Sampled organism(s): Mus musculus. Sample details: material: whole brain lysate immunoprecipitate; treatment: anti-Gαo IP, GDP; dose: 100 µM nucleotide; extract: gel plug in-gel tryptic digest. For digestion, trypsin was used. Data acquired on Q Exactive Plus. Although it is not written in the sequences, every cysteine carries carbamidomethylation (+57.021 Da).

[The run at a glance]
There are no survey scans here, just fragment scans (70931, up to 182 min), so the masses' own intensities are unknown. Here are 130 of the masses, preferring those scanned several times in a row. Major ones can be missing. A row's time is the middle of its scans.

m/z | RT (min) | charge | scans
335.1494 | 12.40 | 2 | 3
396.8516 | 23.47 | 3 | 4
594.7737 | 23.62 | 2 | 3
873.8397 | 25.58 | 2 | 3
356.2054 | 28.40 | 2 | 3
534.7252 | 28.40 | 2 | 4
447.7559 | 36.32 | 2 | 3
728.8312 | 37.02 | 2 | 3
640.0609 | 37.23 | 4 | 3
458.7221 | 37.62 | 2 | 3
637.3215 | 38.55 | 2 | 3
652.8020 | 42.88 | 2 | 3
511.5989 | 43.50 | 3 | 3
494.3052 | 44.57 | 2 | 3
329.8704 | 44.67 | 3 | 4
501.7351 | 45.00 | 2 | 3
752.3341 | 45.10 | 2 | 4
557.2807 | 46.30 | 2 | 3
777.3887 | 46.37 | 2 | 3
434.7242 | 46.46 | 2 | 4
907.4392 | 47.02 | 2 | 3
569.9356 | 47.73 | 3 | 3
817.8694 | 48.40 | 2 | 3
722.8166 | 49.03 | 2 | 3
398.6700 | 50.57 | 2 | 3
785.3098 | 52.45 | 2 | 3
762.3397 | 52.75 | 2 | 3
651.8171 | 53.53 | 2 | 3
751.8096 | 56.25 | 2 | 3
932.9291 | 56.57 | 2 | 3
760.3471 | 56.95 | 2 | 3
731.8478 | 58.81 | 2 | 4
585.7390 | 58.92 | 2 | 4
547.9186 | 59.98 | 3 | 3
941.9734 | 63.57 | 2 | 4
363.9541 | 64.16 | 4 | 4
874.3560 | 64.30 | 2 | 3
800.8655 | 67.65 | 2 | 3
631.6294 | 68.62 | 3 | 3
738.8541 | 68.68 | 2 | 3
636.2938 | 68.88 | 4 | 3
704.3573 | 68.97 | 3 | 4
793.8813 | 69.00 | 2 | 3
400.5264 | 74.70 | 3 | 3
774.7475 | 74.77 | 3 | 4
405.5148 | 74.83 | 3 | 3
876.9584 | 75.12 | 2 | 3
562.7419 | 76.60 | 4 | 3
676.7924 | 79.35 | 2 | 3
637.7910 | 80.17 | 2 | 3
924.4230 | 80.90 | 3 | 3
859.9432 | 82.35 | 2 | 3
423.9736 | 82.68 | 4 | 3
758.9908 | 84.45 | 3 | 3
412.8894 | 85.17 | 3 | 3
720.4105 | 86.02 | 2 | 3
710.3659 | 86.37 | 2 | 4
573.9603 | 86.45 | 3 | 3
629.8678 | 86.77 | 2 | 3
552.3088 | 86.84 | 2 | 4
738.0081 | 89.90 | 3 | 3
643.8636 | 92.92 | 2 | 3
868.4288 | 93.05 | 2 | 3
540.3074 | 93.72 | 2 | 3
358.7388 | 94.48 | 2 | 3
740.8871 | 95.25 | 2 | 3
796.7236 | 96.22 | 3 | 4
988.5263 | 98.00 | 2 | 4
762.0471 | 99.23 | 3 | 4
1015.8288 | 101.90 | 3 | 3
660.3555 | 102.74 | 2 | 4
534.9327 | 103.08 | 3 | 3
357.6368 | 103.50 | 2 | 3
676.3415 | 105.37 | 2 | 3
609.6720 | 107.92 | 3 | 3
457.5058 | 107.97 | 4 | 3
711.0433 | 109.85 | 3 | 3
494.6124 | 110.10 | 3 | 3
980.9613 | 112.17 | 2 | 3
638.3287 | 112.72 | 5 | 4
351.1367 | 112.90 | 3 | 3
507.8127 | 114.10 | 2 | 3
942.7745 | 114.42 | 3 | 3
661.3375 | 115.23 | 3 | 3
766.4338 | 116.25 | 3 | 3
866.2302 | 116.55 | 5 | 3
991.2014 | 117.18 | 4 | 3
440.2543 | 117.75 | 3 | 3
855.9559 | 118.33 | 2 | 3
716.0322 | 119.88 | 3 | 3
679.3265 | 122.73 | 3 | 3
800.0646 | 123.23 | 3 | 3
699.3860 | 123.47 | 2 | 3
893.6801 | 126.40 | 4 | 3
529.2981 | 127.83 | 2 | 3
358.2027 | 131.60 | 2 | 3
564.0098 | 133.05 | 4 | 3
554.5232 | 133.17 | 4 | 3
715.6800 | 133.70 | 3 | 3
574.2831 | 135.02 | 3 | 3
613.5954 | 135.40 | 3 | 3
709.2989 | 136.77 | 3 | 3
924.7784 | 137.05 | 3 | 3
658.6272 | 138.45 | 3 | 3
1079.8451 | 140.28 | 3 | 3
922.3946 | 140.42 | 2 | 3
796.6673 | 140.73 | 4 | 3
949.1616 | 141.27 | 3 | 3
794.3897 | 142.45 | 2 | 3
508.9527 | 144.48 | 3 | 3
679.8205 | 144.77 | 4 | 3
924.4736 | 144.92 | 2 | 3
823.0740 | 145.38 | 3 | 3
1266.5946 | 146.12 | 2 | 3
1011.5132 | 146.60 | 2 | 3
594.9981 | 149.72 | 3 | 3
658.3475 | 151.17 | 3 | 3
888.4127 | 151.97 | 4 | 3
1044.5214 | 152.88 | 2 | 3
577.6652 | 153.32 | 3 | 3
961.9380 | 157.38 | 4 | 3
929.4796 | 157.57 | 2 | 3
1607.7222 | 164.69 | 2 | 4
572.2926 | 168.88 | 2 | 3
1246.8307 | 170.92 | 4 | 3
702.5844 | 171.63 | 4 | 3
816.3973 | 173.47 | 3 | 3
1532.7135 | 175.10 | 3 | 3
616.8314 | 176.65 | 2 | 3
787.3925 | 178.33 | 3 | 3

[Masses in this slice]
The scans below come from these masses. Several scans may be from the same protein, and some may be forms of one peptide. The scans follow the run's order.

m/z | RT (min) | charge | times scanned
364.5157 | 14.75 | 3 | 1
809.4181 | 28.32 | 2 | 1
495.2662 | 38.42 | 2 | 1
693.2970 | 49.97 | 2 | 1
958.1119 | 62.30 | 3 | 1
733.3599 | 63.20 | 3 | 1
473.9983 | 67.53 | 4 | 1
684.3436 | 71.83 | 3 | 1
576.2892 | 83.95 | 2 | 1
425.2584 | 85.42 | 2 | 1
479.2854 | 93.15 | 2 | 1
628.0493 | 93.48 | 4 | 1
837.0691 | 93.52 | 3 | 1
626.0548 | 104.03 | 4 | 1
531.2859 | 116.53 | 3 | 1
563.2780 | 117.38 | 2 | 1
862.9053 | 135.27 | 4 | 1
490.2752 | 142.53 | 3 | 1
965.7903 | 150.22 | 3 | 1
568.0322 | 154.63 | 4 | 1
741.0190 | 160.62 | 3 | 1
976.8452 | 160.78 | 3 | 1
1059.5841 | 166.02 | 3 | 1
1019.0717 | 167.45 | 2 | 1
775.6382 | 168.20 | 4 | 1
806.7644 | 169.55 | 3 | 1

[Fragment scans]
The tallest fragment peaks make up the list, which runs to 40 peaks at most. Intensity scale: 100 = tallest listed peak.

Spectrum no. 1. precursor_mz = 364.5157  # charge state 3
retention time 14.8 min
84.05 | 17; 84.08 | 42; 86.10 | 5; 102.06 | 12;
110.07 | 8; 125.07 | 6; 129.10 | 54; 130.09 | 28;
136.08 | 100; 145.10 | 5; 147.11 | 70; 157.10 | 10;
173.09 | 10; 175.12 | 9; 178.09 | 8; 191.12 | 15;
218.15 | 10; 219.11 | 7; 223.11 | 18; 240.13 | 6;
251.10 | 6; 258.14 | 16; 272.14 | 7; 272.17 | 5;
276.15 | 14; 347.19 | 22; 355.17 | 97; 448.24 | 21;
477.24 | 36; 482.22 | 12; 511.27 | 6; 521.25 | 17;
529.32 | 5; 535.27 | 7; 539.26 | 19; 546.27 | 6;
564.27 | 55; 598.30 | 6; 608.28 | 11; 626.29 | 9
Assignments:
- 147.11: y1
- 276.15: y2
- 347.19: y3
- 448.24: y4
- 535.27: y5
- 129.10: y1-H2O
- 130.09: y1-NH3
- 258.14: y2-H2O
- 355.17: b3-H2O
- 539.26: b5-H2O
- 626.29: b6-H2O
- 102.06: a1
- 546.27: prec++
- 84.05: imm(E-H2O)
- 84.08: imm(K-NH3)
First choice: ESRPSSTAEK (confidence 0.99)
From: Rho guanine nucleotide exchange factor 11 (Arhgef11, Q68FM7)

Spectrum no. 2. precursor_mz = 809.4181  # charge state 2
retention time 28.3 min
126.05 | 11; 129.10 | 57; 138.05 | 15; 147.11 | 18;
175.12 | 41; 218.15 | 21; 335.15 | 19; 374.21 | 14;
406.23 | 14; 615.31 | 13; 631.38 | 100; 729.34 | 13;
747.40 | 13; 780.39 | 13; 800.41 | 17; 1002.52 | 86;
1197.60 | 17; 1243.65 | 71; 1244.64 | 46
Assignments: no ion series assigned
First choice: unidentified

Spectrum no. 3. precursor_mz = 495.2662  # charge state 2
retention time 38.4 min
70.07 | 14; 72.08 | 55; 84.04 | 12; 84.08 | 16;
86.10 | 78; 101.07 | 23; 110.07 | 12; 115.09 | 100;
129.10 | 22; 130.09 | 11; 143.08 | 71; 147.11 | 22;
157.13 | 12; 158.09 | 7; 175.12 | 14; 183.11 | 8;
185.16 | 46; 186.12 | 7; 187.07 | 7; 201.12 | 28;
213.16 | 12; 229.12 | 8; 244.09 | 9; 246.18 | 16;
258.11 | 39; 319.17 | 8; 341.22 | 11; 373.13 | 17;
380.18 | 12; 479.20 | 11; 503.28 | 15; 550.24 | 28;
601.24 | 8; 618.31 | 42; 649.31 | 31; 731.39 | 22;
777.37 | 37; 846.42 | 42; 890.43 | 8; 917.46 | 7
Assignments:
- 175.12: y1
- 319.17: y3
- 479.20: y4
- 550.24: y5
- 649.31: y6
- 777.37: y7
- 213.16: b2
- 341.22: b3
- 158.09: y1-NH3
- 380.18: y7-H2O++
- 185.16: a2
- 72.08: imm(V)
- 84.04: imm(Q-NH3)
- 86.10: imm(L/I)
- 101.07: imm(Q)
First choice: VIQVACGSR (confidence 0.90)
From: E3 ubiquitin-protein ligase HERC2 (Herc2, Q4U2R1)

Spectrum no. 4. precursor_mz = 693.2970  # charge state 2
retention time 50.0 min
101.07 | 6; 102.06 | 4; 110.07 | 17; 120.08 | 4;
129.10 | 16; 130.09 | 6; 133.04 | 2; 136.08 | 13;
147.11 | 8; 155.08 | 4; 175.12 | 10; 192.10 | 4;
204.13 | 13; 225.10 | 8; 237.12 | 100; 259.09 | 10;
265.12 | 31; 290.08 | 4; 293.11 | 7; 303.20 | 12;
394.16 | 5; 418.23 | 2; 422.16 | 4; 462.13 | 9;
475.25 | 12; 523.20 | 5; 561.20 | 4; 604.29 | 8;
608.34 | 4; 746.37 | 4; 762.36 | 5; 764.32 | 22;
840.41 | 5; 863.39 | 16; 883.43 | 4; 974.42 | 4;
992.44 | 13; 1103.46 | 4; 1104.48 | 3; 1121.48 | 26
Assignments:
- 147.11: y1
- 204.13: y2
- 303.20: y3
- 418.23: y4
- 475.25: y5
- 604.29: y6
- 764.32: y7
- 863.39: y8
- 992.44: y9
- 1121.48: y10
- 265.12: b2
- 394.16: b3
- 523.20: b4
- 129.10: y1-H2O
- 130.09: y1-NH3
- 1103.46: y10-H2O
- 237.12: a2
- 259.09: internal EE
- 290.08: internal CE
- 293.11: internal YE
- 422.16: internal YEE
- 462.13: internal CEGD
- 102.06: imm(E)
- 133.04: imm(C(cam))
- 136.08: imm(Y)
First choice: TYEEVCEGDVGK (confidence 0.99)
From: E3 ubiquitin-protein ligase HERC2 (Herc2, Q4U2R1)

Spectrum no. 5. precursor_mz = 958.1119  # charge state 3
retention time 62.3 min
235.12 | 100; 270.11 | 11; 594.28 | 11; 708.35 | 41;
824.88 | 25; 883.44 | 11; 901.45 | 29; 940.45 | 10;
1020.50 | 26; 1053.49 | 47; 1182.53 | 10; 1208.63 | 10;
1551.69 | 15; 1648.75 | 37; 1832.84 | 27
Assignments:
- 594.28: y6
- 1053.49: y10
- 1182.53: y11
- 1551.69: y15
- 1648.75: y16
- 824.88: y16++
- 1832.84: y18
- 235.12: b2
- 901.45: b9
- 883.44: b9-H2O
- 1020.50: b10-H2O
- 270.11: internal PGD
First choice: HPGDAPVLNHPSPPGSQEPAYQGSTSSR via the M+2 peak (confidence 0.85)
From: Rho guanine nucleotide exchange factor 11 (Arhgef11, Q68FM7)

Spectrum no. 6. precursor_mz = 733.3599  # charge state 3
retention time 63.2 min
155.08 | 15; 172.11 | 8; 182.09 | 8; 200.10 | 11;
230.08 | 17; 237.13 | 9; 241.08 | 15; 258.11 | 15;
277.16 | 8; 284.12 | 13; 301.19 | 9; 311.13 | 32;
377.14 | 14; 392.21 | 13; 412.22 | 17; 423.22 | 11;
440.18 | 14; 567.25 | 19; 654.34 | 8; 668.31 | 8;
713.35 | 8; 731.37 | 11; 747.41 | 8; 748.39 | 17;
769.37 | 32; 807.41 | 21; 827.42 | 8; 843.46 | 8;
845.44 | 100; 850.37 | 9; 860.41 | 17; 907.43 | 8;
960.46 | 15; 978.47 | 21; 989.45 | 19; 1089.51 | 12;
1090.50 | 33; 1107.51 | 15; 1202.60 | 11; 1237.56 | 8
Assignments:
- 392.21: y4
- 748.39: y8
- 845.44: y9
- 423.22: y9++
- 960.46: y10
- 1089.51: y11
- 1202.60: y12
- 807.41: y16++
- 200.10: b2
- 827.42: y9-H2O
- 182.09: b2-H2O
- 311.13: b3-NH3
- 440.18: b4-NH3
- 567.25: b5-H2O
- 850.37: b8-H2O
- 978.47: b9-H2O
- 668.31: b12-H2O++
- 172.11: a2
- 155.08: internal PG
- 258.11: internal QE
- 284.12: internal PGE
- 412.22: internal PGEK
- 654.34: internal PGEKLE
First choice: QAQEQPGEKLEDPGGLEGSTK (confidence 0.90)
From: Protein phosphatase 1 regulatory subunit 12B (Ppp1r12b, Q8BG95)

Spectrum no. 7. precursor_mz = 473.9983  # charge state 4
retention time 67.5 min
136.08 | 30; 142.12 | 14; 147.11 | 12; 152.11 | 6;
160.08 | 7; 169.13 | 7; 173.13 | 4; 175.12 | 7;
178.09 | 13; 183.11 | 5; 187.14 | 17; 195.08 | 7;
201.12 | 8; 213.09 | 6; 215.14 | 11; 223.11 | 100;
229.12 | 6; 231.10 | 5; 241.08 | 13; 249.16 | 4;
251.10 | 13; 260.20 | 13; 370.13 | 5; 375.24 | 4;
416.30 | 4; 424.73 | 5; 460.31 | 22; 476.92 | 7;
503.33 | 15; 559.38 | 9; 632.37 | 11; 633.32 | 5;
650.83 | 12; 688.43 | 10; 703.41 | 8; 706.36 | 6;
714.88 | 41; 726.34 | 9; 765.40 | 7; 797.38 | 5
Assignments:
- 147.11: y1
- 416.30: y3
- 503.33: y4
- 632.37: y5
- 703.41: y6
- 714.88: y12++
- 476.92: y12+++
- 765.40: y13++
- 251.10: b2
- 706.36: y12-NH3++
- 223.11: a2
- 173.13: internal SL-CO
- 183.11: internal SL-H2O
- 187.14: internal LT-CO
- 201.12: internal SL
- 215.14: internal LT
- 726.34: internal PVRDEE
- 136.08: imm(Y)
First choice: SYLTPVRDEEAESLRK (confidence 0.99)
From: Protein phosphatase 1 regulatory subunit 12B (Ppp1r12b, Q8BG95)

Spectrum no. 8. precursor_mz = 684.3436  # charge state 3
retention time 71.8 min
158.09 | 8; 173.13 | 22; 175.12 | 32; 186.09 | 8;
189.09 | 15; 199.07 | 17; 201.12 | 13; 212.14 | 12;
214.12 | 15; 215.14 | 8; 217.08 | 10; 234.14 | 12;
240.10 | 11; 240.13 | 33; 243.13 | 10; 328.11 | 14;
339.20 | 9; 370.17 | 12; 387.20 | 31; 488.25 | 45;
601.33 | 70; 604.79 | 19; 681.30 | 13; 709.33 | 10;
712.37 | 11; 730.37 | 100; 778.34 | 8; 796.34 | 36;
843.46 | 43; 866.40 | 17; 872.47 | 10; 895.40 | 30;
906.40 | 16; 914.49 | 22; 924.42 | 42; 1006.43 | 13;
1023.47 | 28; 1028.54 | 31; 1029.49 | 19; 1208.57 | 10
Assignments:
- 175.12: y1
- 387.20: y3
- 488.25: y4
- 601.33: y5
- 730.37: y6
- 843.46: y7
- 914.49: y8
- 1028.54: y9
- 201.12: b2
- 709.33: b6
- 924.42: b8
- 1208.57: b11
- 604.79: b11++
- 158.09: y1-NH3
- 370.17: y3-NH3
- 712.37: y6-H2O
- 778.34: b7-H2O
- 906.40: b8-H2O
- 173.13: a2
- 186.09: internal NA
- 214.12: internal VN
- 215.14: internal IT
- 243.13: internal LE
First choice: TVQHQDSQVNALEITPDR (confidence 0.99)
From: Target of rapamycin complex subunit LST8 (Mlst8, Q9DCJ1)

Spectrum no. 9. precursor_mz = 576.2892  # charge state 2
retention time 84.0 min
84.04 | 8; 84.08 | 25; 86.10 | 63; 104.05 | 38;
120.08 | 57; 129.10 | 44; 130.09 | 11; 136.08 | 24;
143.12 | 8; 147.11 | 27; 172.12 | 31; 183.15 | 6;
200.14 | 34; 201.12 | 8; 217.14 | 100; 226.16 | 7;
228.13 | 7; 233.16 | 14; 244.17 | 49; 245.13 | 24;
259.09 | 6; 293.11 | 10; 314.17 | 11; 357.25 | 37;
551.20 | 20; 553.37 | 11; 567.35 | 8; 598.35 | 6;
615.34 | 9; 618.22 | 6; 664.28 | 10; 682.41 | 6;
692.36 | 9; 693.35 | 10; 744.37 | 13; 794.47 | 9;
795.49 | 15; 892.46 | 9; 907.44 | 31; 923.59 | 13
Assignments:
- 147.11: y1
- 244.17: y2
- 357.25: y3
- 615.34: y5
- 744.37: y6
- 907.44: y7
- 245.13: b2
- 129.10: y1-H2O
- 130.09: y1-NH3
- 226.16: y2-H2O
- 217.14: a2
- 259.09: internal EE
- 293.11: internal YE
- 551.20: internal YEEE
- 84.04: imm(E-H2O)
- 84.08: imm(K-NH3)
- 86.10: imm(L/I)
- 104.05: imm(M)
- 136.08: imm(Y)
First choice: MLYEEEIPK (confidence 0.99)
From: Protein phosphatase 1 regulatory subunit 12B (Ppp1r12b, Q8BG95)

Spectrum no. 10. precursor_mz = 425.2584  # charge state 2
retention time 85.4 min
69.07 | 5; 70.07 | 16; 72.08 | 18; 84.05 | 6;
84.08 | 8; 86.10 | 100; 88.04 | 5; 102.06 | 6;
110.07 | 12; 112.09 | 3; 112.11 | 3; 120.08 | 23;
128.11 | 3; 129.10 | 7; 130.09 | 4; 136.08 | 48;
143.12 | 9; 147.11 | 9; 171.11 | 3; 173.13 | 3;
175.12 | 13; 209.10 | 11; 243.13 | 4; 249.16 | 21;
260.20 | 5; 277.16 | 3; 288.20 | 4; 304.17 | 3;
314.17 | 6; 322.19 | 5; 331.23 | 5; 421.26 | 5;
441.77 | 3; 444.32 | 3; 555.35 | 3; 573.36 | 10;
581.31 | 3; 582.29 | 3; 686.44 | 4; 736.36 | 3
Assignments:
- 147.11: y1
- 260.20: y2
- 331.23: y3
- 444.32: y4
- 573.36: y5
- 686.44: y6
- 277.16: b2
- 129.10: y1-H2O
- 130.09: y1-NH3
- 555.35: y5-H2O
- 249.16: a2
- 243.13: internal IE
- 314.17: internal EIA
- 84.05: imm(E-H2O)
- 84.08: imm(K-NH3)
- 86.10: imm(L/I)
- 102.06: imm(E)
- 136.08: imm(Y)
First choice: YIEIAIK (confidence 0.99)
From: E3 ubiquitin-protein ligase HERC2 (Herc2, Q4U2R1)

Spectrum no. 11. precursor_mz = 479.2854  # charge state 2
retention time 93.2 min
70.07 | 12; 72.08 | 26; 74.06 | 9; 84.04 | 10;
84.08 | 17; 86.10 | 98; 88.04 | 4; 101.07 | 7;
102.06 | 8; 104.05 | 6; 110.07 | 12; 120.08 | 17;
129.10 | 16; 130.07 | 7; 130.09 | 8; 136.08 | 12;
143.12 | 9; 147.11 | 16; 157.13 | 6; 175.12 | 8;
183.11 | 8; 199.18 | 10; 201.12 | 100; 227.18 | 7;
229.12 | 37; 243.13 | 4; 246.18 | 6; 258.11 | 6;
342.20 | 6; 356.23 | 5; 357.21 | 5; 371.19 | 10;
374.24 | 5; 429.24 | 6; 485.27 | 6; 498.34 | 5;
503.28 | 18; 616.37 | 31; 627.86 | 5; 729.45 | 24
Assignments:
- 147.11: y1
- 246.18: y2
- 374.24: y3
- 503.28: y4
- 616.37: y5
- 729.45: y6
- 229.12: b2
- 342.20: b3
- 129.10: y1-H2O
- 130.09: y1-NH3
- 356.23: y3-H2O
- 357.21: y3-NH3
- 485.27: y4-H2O
- 88.04: a1
- 201.12: a2
- 199.18: internal LL-CO
- 227.18: internal LL
- 243.13: internal LE
- 258.11: internal EQ
- 371.19: internal LEQ
- 72.08: imm(V)
- 84.04: imm(E-H2O)
- 84.08: imm(K-NH3)
- 86.10: imm(L/I)
- 101.07: imm(Q)
- 102.06: imm(E)
First choice: DLLLEQVK (confidence 0.95)
From: Protein phosphatase 1 regulatory subunit 12B (Ppp1r12b, Q8BG95)

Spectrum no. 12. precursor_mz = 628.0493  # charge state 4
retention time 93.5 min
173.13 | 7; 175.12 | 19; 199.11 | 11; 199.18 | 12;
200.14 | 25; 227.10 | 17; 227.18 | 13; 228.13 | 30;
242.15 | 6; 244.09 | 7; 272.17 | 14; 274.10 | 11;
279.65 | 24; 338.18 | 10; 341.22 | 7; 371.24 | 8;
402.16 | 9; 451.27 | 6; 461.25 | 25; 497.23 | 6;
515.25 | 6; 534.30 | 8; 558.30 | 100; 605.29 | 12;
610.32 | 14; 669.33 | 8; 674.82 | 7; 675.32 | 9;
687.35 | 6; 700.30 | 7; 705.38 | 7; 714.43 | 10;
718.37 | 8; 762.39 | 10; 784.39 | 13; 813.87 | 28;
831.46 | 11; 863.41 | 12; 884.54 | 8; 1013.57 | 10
Assignments:
- 175.12: y1
- 461.25: y4
- 558.30: y5
- 279.65: y5++
- 687.35: y6
- 784.39: y7
- 228.13: b2
- 341.22: b3
- 674.82: b11++
- 813.87: b13++
- 863.41: b14++
- 669.33: y6-H2O
- 451.27: b4-H2O
- 200.14: a2
- 199.11: internal PE-CO
- 199.18: internal II-CO
- 227.10: internal PE
- 227.18: internal II
- 242.15: internal IQ
- 244.09: internal EN
- 675.32: b11++ isotope
First choice: NIIQHFENSHQYDVPEPGTQR (confidence 0.90)
From: Rho guanine nucleotide exchange factor 11 (Arhgef11, Q68FM7)

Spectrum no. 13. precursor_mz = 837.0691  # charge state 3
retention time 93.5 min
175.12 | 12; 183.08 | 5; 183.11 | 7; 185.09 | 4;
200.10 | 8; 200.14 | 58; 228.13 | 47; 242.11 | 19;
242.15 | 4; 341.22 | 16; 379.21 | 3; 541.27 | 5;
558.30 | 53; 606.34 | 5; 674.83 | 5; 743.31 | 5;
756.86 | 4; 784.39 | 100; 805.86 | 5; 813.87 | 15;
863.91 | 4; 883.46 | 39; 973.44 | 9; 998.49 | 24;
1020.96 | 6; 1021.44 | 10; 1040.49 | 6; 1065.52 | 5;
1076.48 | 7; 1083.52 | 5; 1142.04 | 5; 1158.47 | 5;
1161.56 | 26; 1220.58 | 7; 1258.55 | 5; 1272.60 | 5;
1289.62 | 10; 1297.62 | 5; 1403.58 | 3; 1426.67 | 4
Same neutral mass as scan 12, in a different charge state and at about the same time. Recurring here: that scan's b2, b3, b11++, b13++, y1, y5 and y7.
Assignments:
- 175.12: y1
- 558.30: y5
- 784.39: y7
- 883.46: y8
- 998.49: y9
- 1161.56: y10
- 1289.62: y11
- 1426.67: y12
- 1020.96: y17++
- 228.13: b2
- 341.22: b3
- 606.34: b5
- 1083.52: b9
- 1220.58: b10
- 674.83: b11++
- 813.87: b13++
- 541.27: y5-NH3
- 1272.60: y11-NH3
- 1076.48: y18-NH3++
- 1065.52: b9-H2O
- 200.14: a2
- 242.15: internal IQ
- 379.21: internal IQH
First choice: NIIQHFENSHQYDVPEPGTQR (confidence 0.99)
From: Rho guanine nucleotide exchange factor 11 (Arhgef11, Q68FM7)

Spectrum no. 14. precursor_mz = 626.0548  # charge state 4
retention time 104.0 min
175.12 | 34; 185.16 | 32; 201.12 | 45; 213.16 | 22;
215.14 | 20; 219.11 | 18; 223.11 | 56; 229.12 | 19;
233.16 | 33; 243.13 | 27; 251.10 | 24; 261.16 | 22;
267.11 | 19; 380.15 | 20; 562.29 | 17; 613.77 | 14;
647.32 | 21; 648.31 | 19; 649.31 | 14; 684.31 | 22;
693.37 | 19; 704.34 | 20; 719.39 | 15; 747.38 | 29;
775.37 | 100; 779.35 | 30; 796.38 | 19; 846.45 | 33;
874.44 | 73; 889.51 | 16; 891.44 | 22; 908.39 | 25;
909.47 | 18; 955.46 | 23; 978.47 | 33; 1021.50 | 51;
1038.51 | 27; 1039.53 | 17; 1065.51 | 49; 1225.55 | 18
Assignments:
- 719.39: y6
- 891.44: y8
- 978.47: y9
- 1065.51: y10
- 1225.55: y11
- 684.31: y13++
- 647.32: b5
- 704.34: b6
- 775.37: b7
- 874.44: b8
- 1021.50: b9
- 747.38: a7
- 846.45: a8
First choice: VRFEDGAVFLAACSSGDTDEVKK (confidence 0.99)
From: Protein phosphatase 1 regulatory subunit 12B (Ppp1r12b, Q8BG95)

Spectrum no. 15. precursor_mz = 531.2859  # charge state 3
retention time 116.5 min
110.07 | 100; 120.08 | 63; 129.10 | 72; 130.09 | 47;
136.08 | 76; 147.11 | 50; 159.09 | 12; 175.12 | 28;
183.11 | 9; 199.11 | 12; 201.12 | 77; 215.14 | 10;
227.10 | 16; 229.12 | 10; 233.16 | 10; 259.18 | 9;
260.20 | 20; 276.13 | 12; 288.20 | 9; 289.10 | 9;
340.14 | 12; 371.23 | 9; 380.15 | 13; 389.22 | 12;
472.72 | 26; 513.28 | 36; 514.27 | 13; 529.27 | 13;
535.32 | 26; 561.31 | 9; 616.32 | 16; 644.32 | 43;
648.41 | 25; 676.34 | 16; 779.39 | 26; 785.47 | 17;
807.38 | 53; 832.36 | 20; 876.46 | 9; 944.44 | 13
Assignments:
- 147.11: y1
- 260.20: y2
- 535.32: y4
- 648.41: y5
- 785.47: y6
- 513.28: b4
- 644.32: b5
- 807.38: b6
- 944.44: b7
- 472.72: b7++
- 529.27: b8++
- 129.10: y1-H2O
- 130.09: y1-NH3
- 371.23: y3-NH3
- 616.32: a5
- 779.39: a6
- 276.13: internal FQ
- 389.22: internal LFQ
- 110.07: imm(H)
- 120.08: imm(F)
- 136.08: imm(Y)
First choice: RLENMYHLFQLK (confidence 0.99)
From: Spectrin beta chain, erythrocytic (Sptb, P15508)

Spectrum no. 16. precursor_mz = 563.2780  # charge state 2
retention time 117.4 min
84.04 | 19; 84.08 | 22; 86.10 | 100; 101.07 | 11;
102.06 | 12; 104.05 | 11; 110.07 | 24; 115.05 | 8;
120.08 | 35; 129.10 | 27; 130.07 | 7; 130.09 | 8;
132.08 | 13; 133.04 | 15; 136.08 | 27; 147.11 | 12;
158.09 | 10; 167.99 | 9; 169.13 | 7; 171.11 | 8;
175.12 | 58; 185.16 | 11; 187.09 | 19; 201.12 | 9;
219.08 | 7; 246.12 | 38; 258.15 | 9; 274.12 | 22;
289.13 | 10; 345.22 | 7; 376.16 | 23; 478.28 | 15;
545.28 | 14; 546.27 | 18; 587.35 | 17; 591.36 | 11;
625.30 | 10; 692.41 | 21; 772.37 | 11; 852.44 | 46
Assignments:
- 175.12: y1
- 478.28: y4
- 591.36: y5
- 692.41: y6
- 852.44: y7
- 274.12: b2
- 158.09: y1-NH3
- 246.12: a2
- 171.11: internal LG
- 86.10: imm(L/I)
- 120.08: imm(F)
- 133.04: imm(C(cam))
First choice: SWCTLGFVR (confidence 0.99)
From: E3 ubiquitin-protein ligase HERC2 (Herc2, Q4U2R1)

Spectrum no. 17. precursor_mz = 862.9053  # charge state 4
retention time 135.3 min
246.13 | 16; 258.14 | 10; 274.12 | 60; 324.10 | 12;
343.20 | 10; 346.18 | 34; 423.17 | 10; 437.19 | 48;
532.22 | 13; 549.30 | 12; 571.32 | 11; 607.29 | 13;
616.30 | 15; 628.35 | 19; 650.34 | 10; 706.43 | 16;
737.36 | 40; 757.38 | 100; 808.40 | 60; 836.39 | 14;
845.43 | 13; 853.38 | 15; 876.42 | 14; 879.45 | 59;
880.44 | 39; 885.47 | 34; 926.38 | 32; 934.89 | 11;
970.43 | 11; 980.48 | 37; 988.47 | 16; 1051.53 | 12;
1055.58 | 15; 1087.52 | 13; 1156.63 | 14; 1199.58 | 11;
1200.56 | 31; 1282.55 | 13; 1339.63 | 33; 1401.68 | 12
Assignments: no ion series assigned
First choice: unknown

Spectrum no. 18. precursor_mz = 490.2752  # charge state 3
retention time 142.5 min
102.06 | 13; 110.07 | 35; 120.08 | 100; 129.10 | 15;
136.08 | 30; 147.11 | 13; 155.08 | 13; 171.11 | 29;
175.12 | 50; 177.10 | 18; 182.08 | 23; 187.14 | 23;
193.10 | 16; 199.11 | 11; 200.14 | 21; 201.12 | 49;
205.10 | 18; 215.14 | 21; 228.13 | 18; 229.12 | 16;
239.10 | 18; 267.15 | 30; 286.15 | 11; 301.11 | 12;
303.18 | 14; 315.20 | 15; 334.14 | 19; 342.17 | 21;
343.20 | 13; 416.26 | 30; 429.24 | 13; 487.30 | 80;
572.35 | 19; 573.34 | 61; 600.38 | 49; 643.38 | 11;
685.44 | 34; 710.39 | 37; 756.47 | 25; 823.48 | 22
Assignments:
- 175.12: y1
- 303.18: y2
- 416.26: y3
- 487.30: y4
- 600.38: y5
- 756.47: y7
- 229.12: b2
- 286.15: y2-NH3
- 201.12: a2
- 228.13: internal AGV
- 301.11: internal GQD
First choice: DLGQDLAGVIAIQR (confidence 0.99)
From: Spectrin beta chain, erythrocytic (Sptb, P15508)

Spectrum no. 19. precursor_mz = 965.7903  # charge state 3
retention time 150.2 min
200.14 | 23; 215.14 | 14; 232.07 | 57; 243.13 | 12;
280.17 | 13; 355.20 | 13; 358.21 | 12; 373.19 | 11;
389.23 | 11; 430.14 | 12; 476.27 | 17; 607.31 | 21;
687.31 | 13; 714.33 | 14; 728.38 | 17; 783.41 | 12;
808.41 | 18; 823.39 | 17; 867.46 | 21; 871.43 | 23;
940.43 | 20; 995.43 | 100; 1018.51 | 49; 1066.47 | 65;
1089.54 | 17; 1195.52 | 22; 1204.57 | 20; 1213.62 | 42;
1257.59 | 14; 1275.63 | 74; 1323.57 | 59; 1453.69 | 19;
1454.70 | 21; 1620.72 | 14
Assignments:
- 476.27: y4
- 607.31: y5
- 823.39: y7
- 995.43: y9
- 1066.47: y10
- 1195.52: y11
- 1323.57: y13
- 1620.72: y16
- 871.43: b7
- 1018.51: b8
- 1089.54: b9
- 1204.57: b10
- 1275.63: b11
- 1257.59: b11-H2O
- 215.14: internal EL-CO
- 243.13: internal EL
First choice: KEELEELFADAPSLGAEAGDTDMSIEK (confidence 0.90)
From: Spectrin beta chain, erythrocytic (Sptb, P15508)

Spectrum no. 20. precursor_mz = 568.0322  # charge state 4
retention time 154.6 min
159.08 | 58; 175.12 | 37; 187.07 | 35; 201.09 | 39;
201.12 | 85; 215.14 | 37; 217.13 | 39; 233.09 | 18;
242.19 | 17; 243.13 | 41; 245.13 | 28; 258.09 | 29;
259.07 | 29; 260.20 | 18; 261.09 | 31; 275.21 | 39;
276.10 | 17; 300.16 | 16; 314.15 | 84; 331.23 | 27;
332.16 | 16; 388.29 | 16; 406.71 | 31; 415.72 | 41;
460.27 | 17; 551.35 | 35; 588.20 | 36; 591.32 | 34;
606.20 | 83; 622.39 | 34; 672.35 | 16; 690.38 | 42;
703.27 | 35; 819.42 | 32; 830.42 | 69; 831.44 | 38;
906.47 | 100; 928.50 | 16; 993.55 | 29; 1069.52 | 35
Assignments:
- 260.20: y2
- 331.23: y3
- 460.27: y4
- 591.32: y5
- 690.38: y6
- 819.42: y7
- 906.47: y8
- 1069.52: y9
- 672.35: b6
- 830.42: b8
- 415.72: b8++
- 242.19: y2-H2O
- 406.71: b8-H2O++
First choice: HGNIHLSAPCIYSEVMEALK (confidence 0.99)
From: Protein-L-isoaspartate O-methyltransferase domain-containing protein 1 (Pcmtd1, P59913)

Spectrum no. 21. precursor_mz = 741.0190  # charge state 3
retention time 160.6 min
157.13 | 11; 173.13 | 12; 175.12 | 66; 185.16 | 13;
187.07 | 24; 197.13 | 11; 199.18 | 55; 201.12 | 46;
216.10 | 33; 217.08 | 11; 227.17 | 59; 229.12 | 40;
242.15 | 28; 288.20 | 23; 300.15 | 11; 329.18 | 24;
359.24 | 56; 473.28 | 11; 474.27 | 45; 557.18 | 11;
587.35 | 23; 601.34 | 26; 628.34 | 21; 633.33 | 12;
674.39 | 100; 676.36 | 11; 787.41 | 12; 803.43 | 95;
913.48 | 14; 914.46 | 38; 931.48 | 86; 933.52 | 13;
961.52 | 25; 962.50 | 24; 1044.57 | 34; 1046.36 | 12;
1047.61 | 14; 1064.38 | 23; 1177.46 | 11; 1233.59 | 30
Assignments:
- 175.12: y1
- 288.20: y2
- 359.24: y3
- 474.27: y4
- 587.35: y5
- 674.39: y6
- 803.43: y7
- 931.48: y8
- 1044.57: y9
- 1064.38: b10
- 1177.46: b11
- 329.18: y6-NH3++
- 913.48: y8-H2O
- 914.46: y8-NH3
- 557.18: b6-H2O
- 1046.36: b10-H2O
- 173.13: internal SL-CO
- 187.07: internal GE
- 199.18: internal LL-CO
- 201.12: internal SL
- 217.08: internal SE
- 227.17: internal LL
- 229.12: internal DL
- 242.15: internal LQ
- 300.15: internal ADL
First choice: SGEDADLCSELLQESLDALR (confidence 0.90)
From: E3 ubiquitin-protein ligase HERC2 (Herc2, Q4U2R1)

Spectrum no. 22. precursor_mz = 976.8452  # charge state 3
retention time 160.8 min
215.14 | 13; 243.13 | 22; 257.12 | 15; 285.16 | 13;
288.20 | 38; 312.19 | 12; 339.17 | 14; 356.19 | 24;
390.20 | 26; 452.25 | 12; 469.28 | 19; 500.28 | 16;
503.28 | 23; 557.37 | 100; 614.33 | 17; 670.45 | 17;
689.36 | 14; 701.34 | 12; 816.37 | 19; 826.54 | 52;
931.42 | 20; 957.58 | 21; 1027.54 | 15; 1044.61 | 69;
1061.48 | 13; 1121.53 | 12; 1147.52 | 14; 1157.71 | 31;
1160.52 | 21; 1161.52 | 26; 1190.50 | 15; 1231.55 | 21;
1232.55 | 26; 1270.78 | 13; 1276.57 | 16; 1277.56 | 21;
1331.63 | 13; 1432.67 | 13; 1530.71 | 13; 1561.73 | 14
Assignments:
- 557.37: y5
- 670.45: y6
- 826.54: y8
- 957.58: y9
- 1044.61: y10
- 1157.71: y11
- 1270.78: y12
- 356.19: b4
- 469.28: b5
- 1331.63: b12
- 1530.71: b14
- 339.17: b4-NH3
- 452.25: b5-NH3
- 1121.53: b21-NH3++
- 215.14: internal TL
- 285.16: internal LGN
- 312.19: internal IPT
First choice: ALGNICYDSHSLQAQLISMGVIPTLVK (confidence 0.90)
From: a variant or close relative of Rap1 GTPase-GDP dissociation stimulator 1 (Rap1gds1, E9Q912)

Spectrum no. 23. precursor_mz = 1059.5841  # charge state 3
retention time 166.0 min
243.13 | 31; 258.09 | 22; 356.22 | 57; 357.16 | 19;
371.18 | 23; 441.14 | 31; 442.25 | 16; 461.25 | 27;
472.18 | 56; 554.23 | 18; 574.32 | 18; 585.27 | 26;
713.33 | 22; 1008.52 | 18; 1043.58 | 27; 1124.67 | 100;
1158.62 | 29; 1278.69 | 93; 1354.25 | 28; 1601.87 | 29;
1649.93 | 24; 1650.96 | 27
Assignments:
- 461.25: y4
- 574.32: y5
- 1043.58: y9
- 1158.62: y10
- 1354.25: y25++
- 371.18: b3
- 585.27: b5
- 713.33: b7
- 1008.52: b10-H2O
- 357.16: internal PCV
- 472.18: internal PCVD
First choice: IPCVDAGLISPLVQLLNSKDQEVLLQTGR (confidence 0.90)
From: Rap1 GTPase-GDP dissociation stimulator 1 (Rap1gds1, E9Q912)

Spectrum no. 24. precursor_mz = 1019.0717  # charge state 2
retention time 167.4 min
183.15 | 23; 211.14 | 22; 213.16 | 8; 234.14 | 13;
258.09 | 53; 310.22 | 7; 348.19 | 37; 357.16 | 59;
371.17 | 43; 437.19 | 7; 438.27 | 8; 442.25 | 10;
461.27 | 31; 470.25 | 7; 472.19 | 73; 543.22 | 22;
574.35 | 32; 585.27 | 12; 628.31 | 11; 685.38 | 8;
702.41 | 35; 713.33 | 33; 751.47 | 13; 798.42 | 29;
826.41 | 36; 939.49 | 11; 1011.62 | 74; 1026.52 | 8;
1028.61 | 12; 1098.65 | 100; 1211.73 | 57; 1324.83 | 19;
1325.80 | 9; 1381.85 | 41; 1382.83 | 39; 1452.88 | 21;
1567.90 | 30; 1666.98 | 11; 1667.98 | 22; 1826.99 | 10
Relative to scan 23, this peptide measures about 1139.60 Da lighter. Recurring here: scan 23's b3, b5 and b7.
Assignments:
- 234.14: y2
- 348.19: y3
- 461.27: y4
- 574.35: y5
- 702.41: y6
- 1011.62: y9
- 1098.65: y10
- 1211.73: y11
- 1324.83: y12
- 1381.85: y13
- 1452.88: y14
- 1567.90: y15
- 1666.98: y16
- 1826.99: y17
- 211.14: b2
- 371.17: b3
- 470.25: b4
- 585.27: b5
- 713.33: b7
- 826.41: b8
- 939.49: b9
- 1026.52: b10
- 685.38: y6-NH3
- 183.15: a2
- 798.42: a8
- 213.16: internal LV
- 258.09: internal PC
- 357.16: internal PCV
- 438.27: internal PLVQ
- 472.19: internal PCVD
- 543.22: internal PCVDA
First choice: IPCVDAGLISPLVQLLNSK (confidence 0.99)
From: Rap1 GTPase-GDP dissociation stimulator 1 (Rap1gds1, E9Q912)

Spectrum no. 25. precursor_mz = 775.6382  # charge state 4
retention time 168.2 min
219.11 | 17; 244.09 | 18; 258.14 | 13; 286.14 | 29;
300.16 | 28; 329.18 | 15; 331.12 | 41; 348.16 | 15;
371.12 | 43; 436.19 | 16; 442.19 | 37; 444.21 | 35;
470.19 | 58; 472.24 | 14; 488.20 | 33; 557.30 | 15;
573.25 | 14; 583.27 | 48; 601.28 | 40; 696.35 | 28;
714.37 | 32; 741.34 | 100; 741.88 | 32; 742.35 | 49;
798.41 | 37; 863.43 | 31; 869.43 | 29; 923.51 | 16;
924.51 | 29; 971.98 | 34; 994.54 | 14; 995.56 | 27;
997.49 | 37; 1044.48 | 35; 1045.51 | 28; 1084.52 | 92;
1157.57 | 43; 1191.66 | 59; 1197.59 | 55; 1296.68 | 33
Assignments:
- 436.19: y3
- 573.25: y4
- 741.34: y6
- 869.43: y7
- 997.49: y9
- 1084.52: y10
- 1197.59: y11
- 1296.68: y12
- 741.88: y14++
- 798.41: y15++
- 971.98: y18++
- 488.20: b5
- 601.28: b6
- 714.37: b7
- 1044.48: b11
- 1157.57: b12
- 258.14: y2-H2O
- 371.12: b4-H2O
- 470.19: b5-H2O
- 583.27: b6-H2O
- 696.35: b7-H2O
- 219.11: internal FA
- 244.09: internal GAD
- 286.14: internal GEV
- 300.16: internal ADI
- 329.18: internal LSGA
- 331.12: internal SGAD
- 348.16: internal FAE
First choice: ESGDVLLSGADIFAELGEVISGAKPAHCEK (confidence 0.99)
From: Ketimine reductase mu-crystallin (Crym, O54983)

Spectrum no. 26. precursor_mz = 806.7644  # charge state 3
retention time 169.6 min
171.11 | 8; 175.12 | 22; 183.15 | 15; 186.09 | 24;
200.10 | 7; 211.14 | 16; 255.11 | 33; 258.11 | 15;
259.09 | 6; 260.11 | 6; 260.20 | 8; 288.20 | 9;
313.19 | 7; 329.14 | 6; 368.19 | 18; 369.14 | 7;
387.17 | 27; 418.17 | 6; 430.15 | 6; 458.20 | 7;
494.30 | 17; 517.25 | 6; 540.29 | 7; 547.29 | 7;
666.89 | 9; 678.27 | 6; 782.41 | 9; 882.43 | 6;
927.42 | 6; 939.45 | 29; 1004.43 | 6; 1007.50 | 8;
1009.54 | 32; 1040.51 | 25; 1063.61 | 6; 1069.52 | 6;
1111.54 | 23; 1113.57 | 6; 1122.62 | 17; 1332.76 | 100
Assignments:
- 175.12: y1
- 540.29: y4
- 782.41: y6
- 1009.54: y9
- 1122.62: y10
- 1332.76: y12
- 666.89: y12++
- 186.09: b2
- 517.25: b5
- 255.11: b3-H2O
- 368.19: b4-H2O
- 171.11: internal LG
- 183.15: internal IP-CO
- 200.10: internal AGA
- 211.14: internal IP
- 258.11: internal QE
- 260.11: internal MQ
- 313.19: internal AGAI
First choice: NASLMQEAGAIPLLGGLLEHLDR (confidence 0.90)
From: E3 ubiquitin-protein ligase HERC2 (Herc2, Q4U2R1)

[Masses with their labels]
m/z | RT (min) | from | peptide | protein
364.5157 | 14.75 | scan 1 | ESRPSSTAEK | Arhgef11
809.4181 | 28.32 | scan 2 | no label | -
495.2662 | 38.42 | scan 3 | VIQVACGSR | Herc2
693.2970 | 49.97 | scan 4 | TYEEVCEGDVGK | Herc2
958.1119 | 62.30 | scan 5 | HPGDAPVLNHPSPPGSQEPAYQGSTSSR via the M+2 peak | Arhgef11
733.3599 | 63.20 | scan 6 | QAQEQPGEKLEDPGGLEGSTK | Ppp1r12b
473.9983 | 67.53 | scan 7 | SYLTPVRDEEAESLRK | Ppp1r12b
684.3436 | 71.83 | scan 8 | TVQHQDSQVNALEITPDR | Mlst8
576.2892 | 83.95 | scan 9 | MLYEEEIPK | Ppp1r12b
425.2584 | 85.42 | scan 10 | YIEIAIK | Herc2
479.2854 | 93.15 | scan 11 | DLLLEQVK | Ppp1r12b
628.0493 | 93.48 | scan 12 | NIIQHFENSHQYDVPEPGTQR | Arhgef11
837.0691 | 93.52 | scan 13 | NIIQHFENSHQYDVPEPGTQR | Arhgef11
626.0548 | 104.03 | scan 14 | VRFEDGAVFLAACSSGDTDEVKK | Ppp1r12b
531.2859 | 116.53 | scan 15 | RLENMYHLFQLK | Sptb
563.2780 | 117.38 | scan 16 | SWCTLGFVR | Herc2
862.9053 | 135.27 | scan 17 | no label | -
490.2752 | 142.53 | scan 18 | DLGQDLAGVIAIQR | Sptb
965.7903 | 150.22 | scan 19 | KEELEELFADAPSLGAEAGDTDMSIEK | Sptb
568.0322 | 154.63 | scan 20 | HGNIHLSAPCIYSEVMEALK | Pcmtd1
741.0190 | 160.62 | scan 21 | SGEDADLCSELLQESLDALR | Herc2
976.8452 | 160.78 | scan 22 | ALGNICYDSHSLQAQLISMGVIPTLVK | a variant or close relative of Rap1gds1
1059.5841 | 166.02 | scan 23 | IPCVDAGLISPLVQLLNSKDQEVLLQTGR | Rap1gds1
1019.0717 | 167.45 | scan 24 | IPCVDAGLISPLVQLLNSK | Rap1gds1
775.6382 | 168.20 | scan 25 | ESGDVLLSGADIFAELGEVISGAKPAHCEK | Crym
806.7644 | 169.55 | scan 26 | NASLMQEAGAIPLLGGLLEHLDR | Herc2

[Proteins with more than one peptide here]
- Scans 1, 5, 12 and 13: 3 peptides of Rho guanine nucleotide exchange factor 11 (Arhgef11, Q68FM7). These scans cover residues 529-538, 597-617 and 1114-1141 of its 1552 residues.
- Scans 3, 4, 10, 16, 21 and 26: 6 peptides of E3 ubiquitin-protein ligase HERC2 (Herc2, Q4U2R1). These scans cover residues 215-234, 1149-1171, 2024-2032, 2583-2594, 2888-2894 and 3154-3162 of its 4836 residues.
- Scans 6, 7, 9, 11 and 14: 5 peptides of Protein phosphatase 1 regulatory subunit 12B (Ppp1r12b, Q8BG95). These scans cover residues 54-76, 171-178, 338-346, 617-632 and 668-688 of its 976 residues.
- Scans 15, 18 and 19: 3 peptides of Spectrin beta chain, erythrocytic (Sptb, P15508). These scans cover residues 974-987, 1424-1450 and 1677-1688 of its 2128 residues.
- Scans 22, 23 and 24: 3 peptides of Rap1 GTPase-GDP dissociation stimulator 1 (Rap1gds1, E9Q912) or of its close relatives.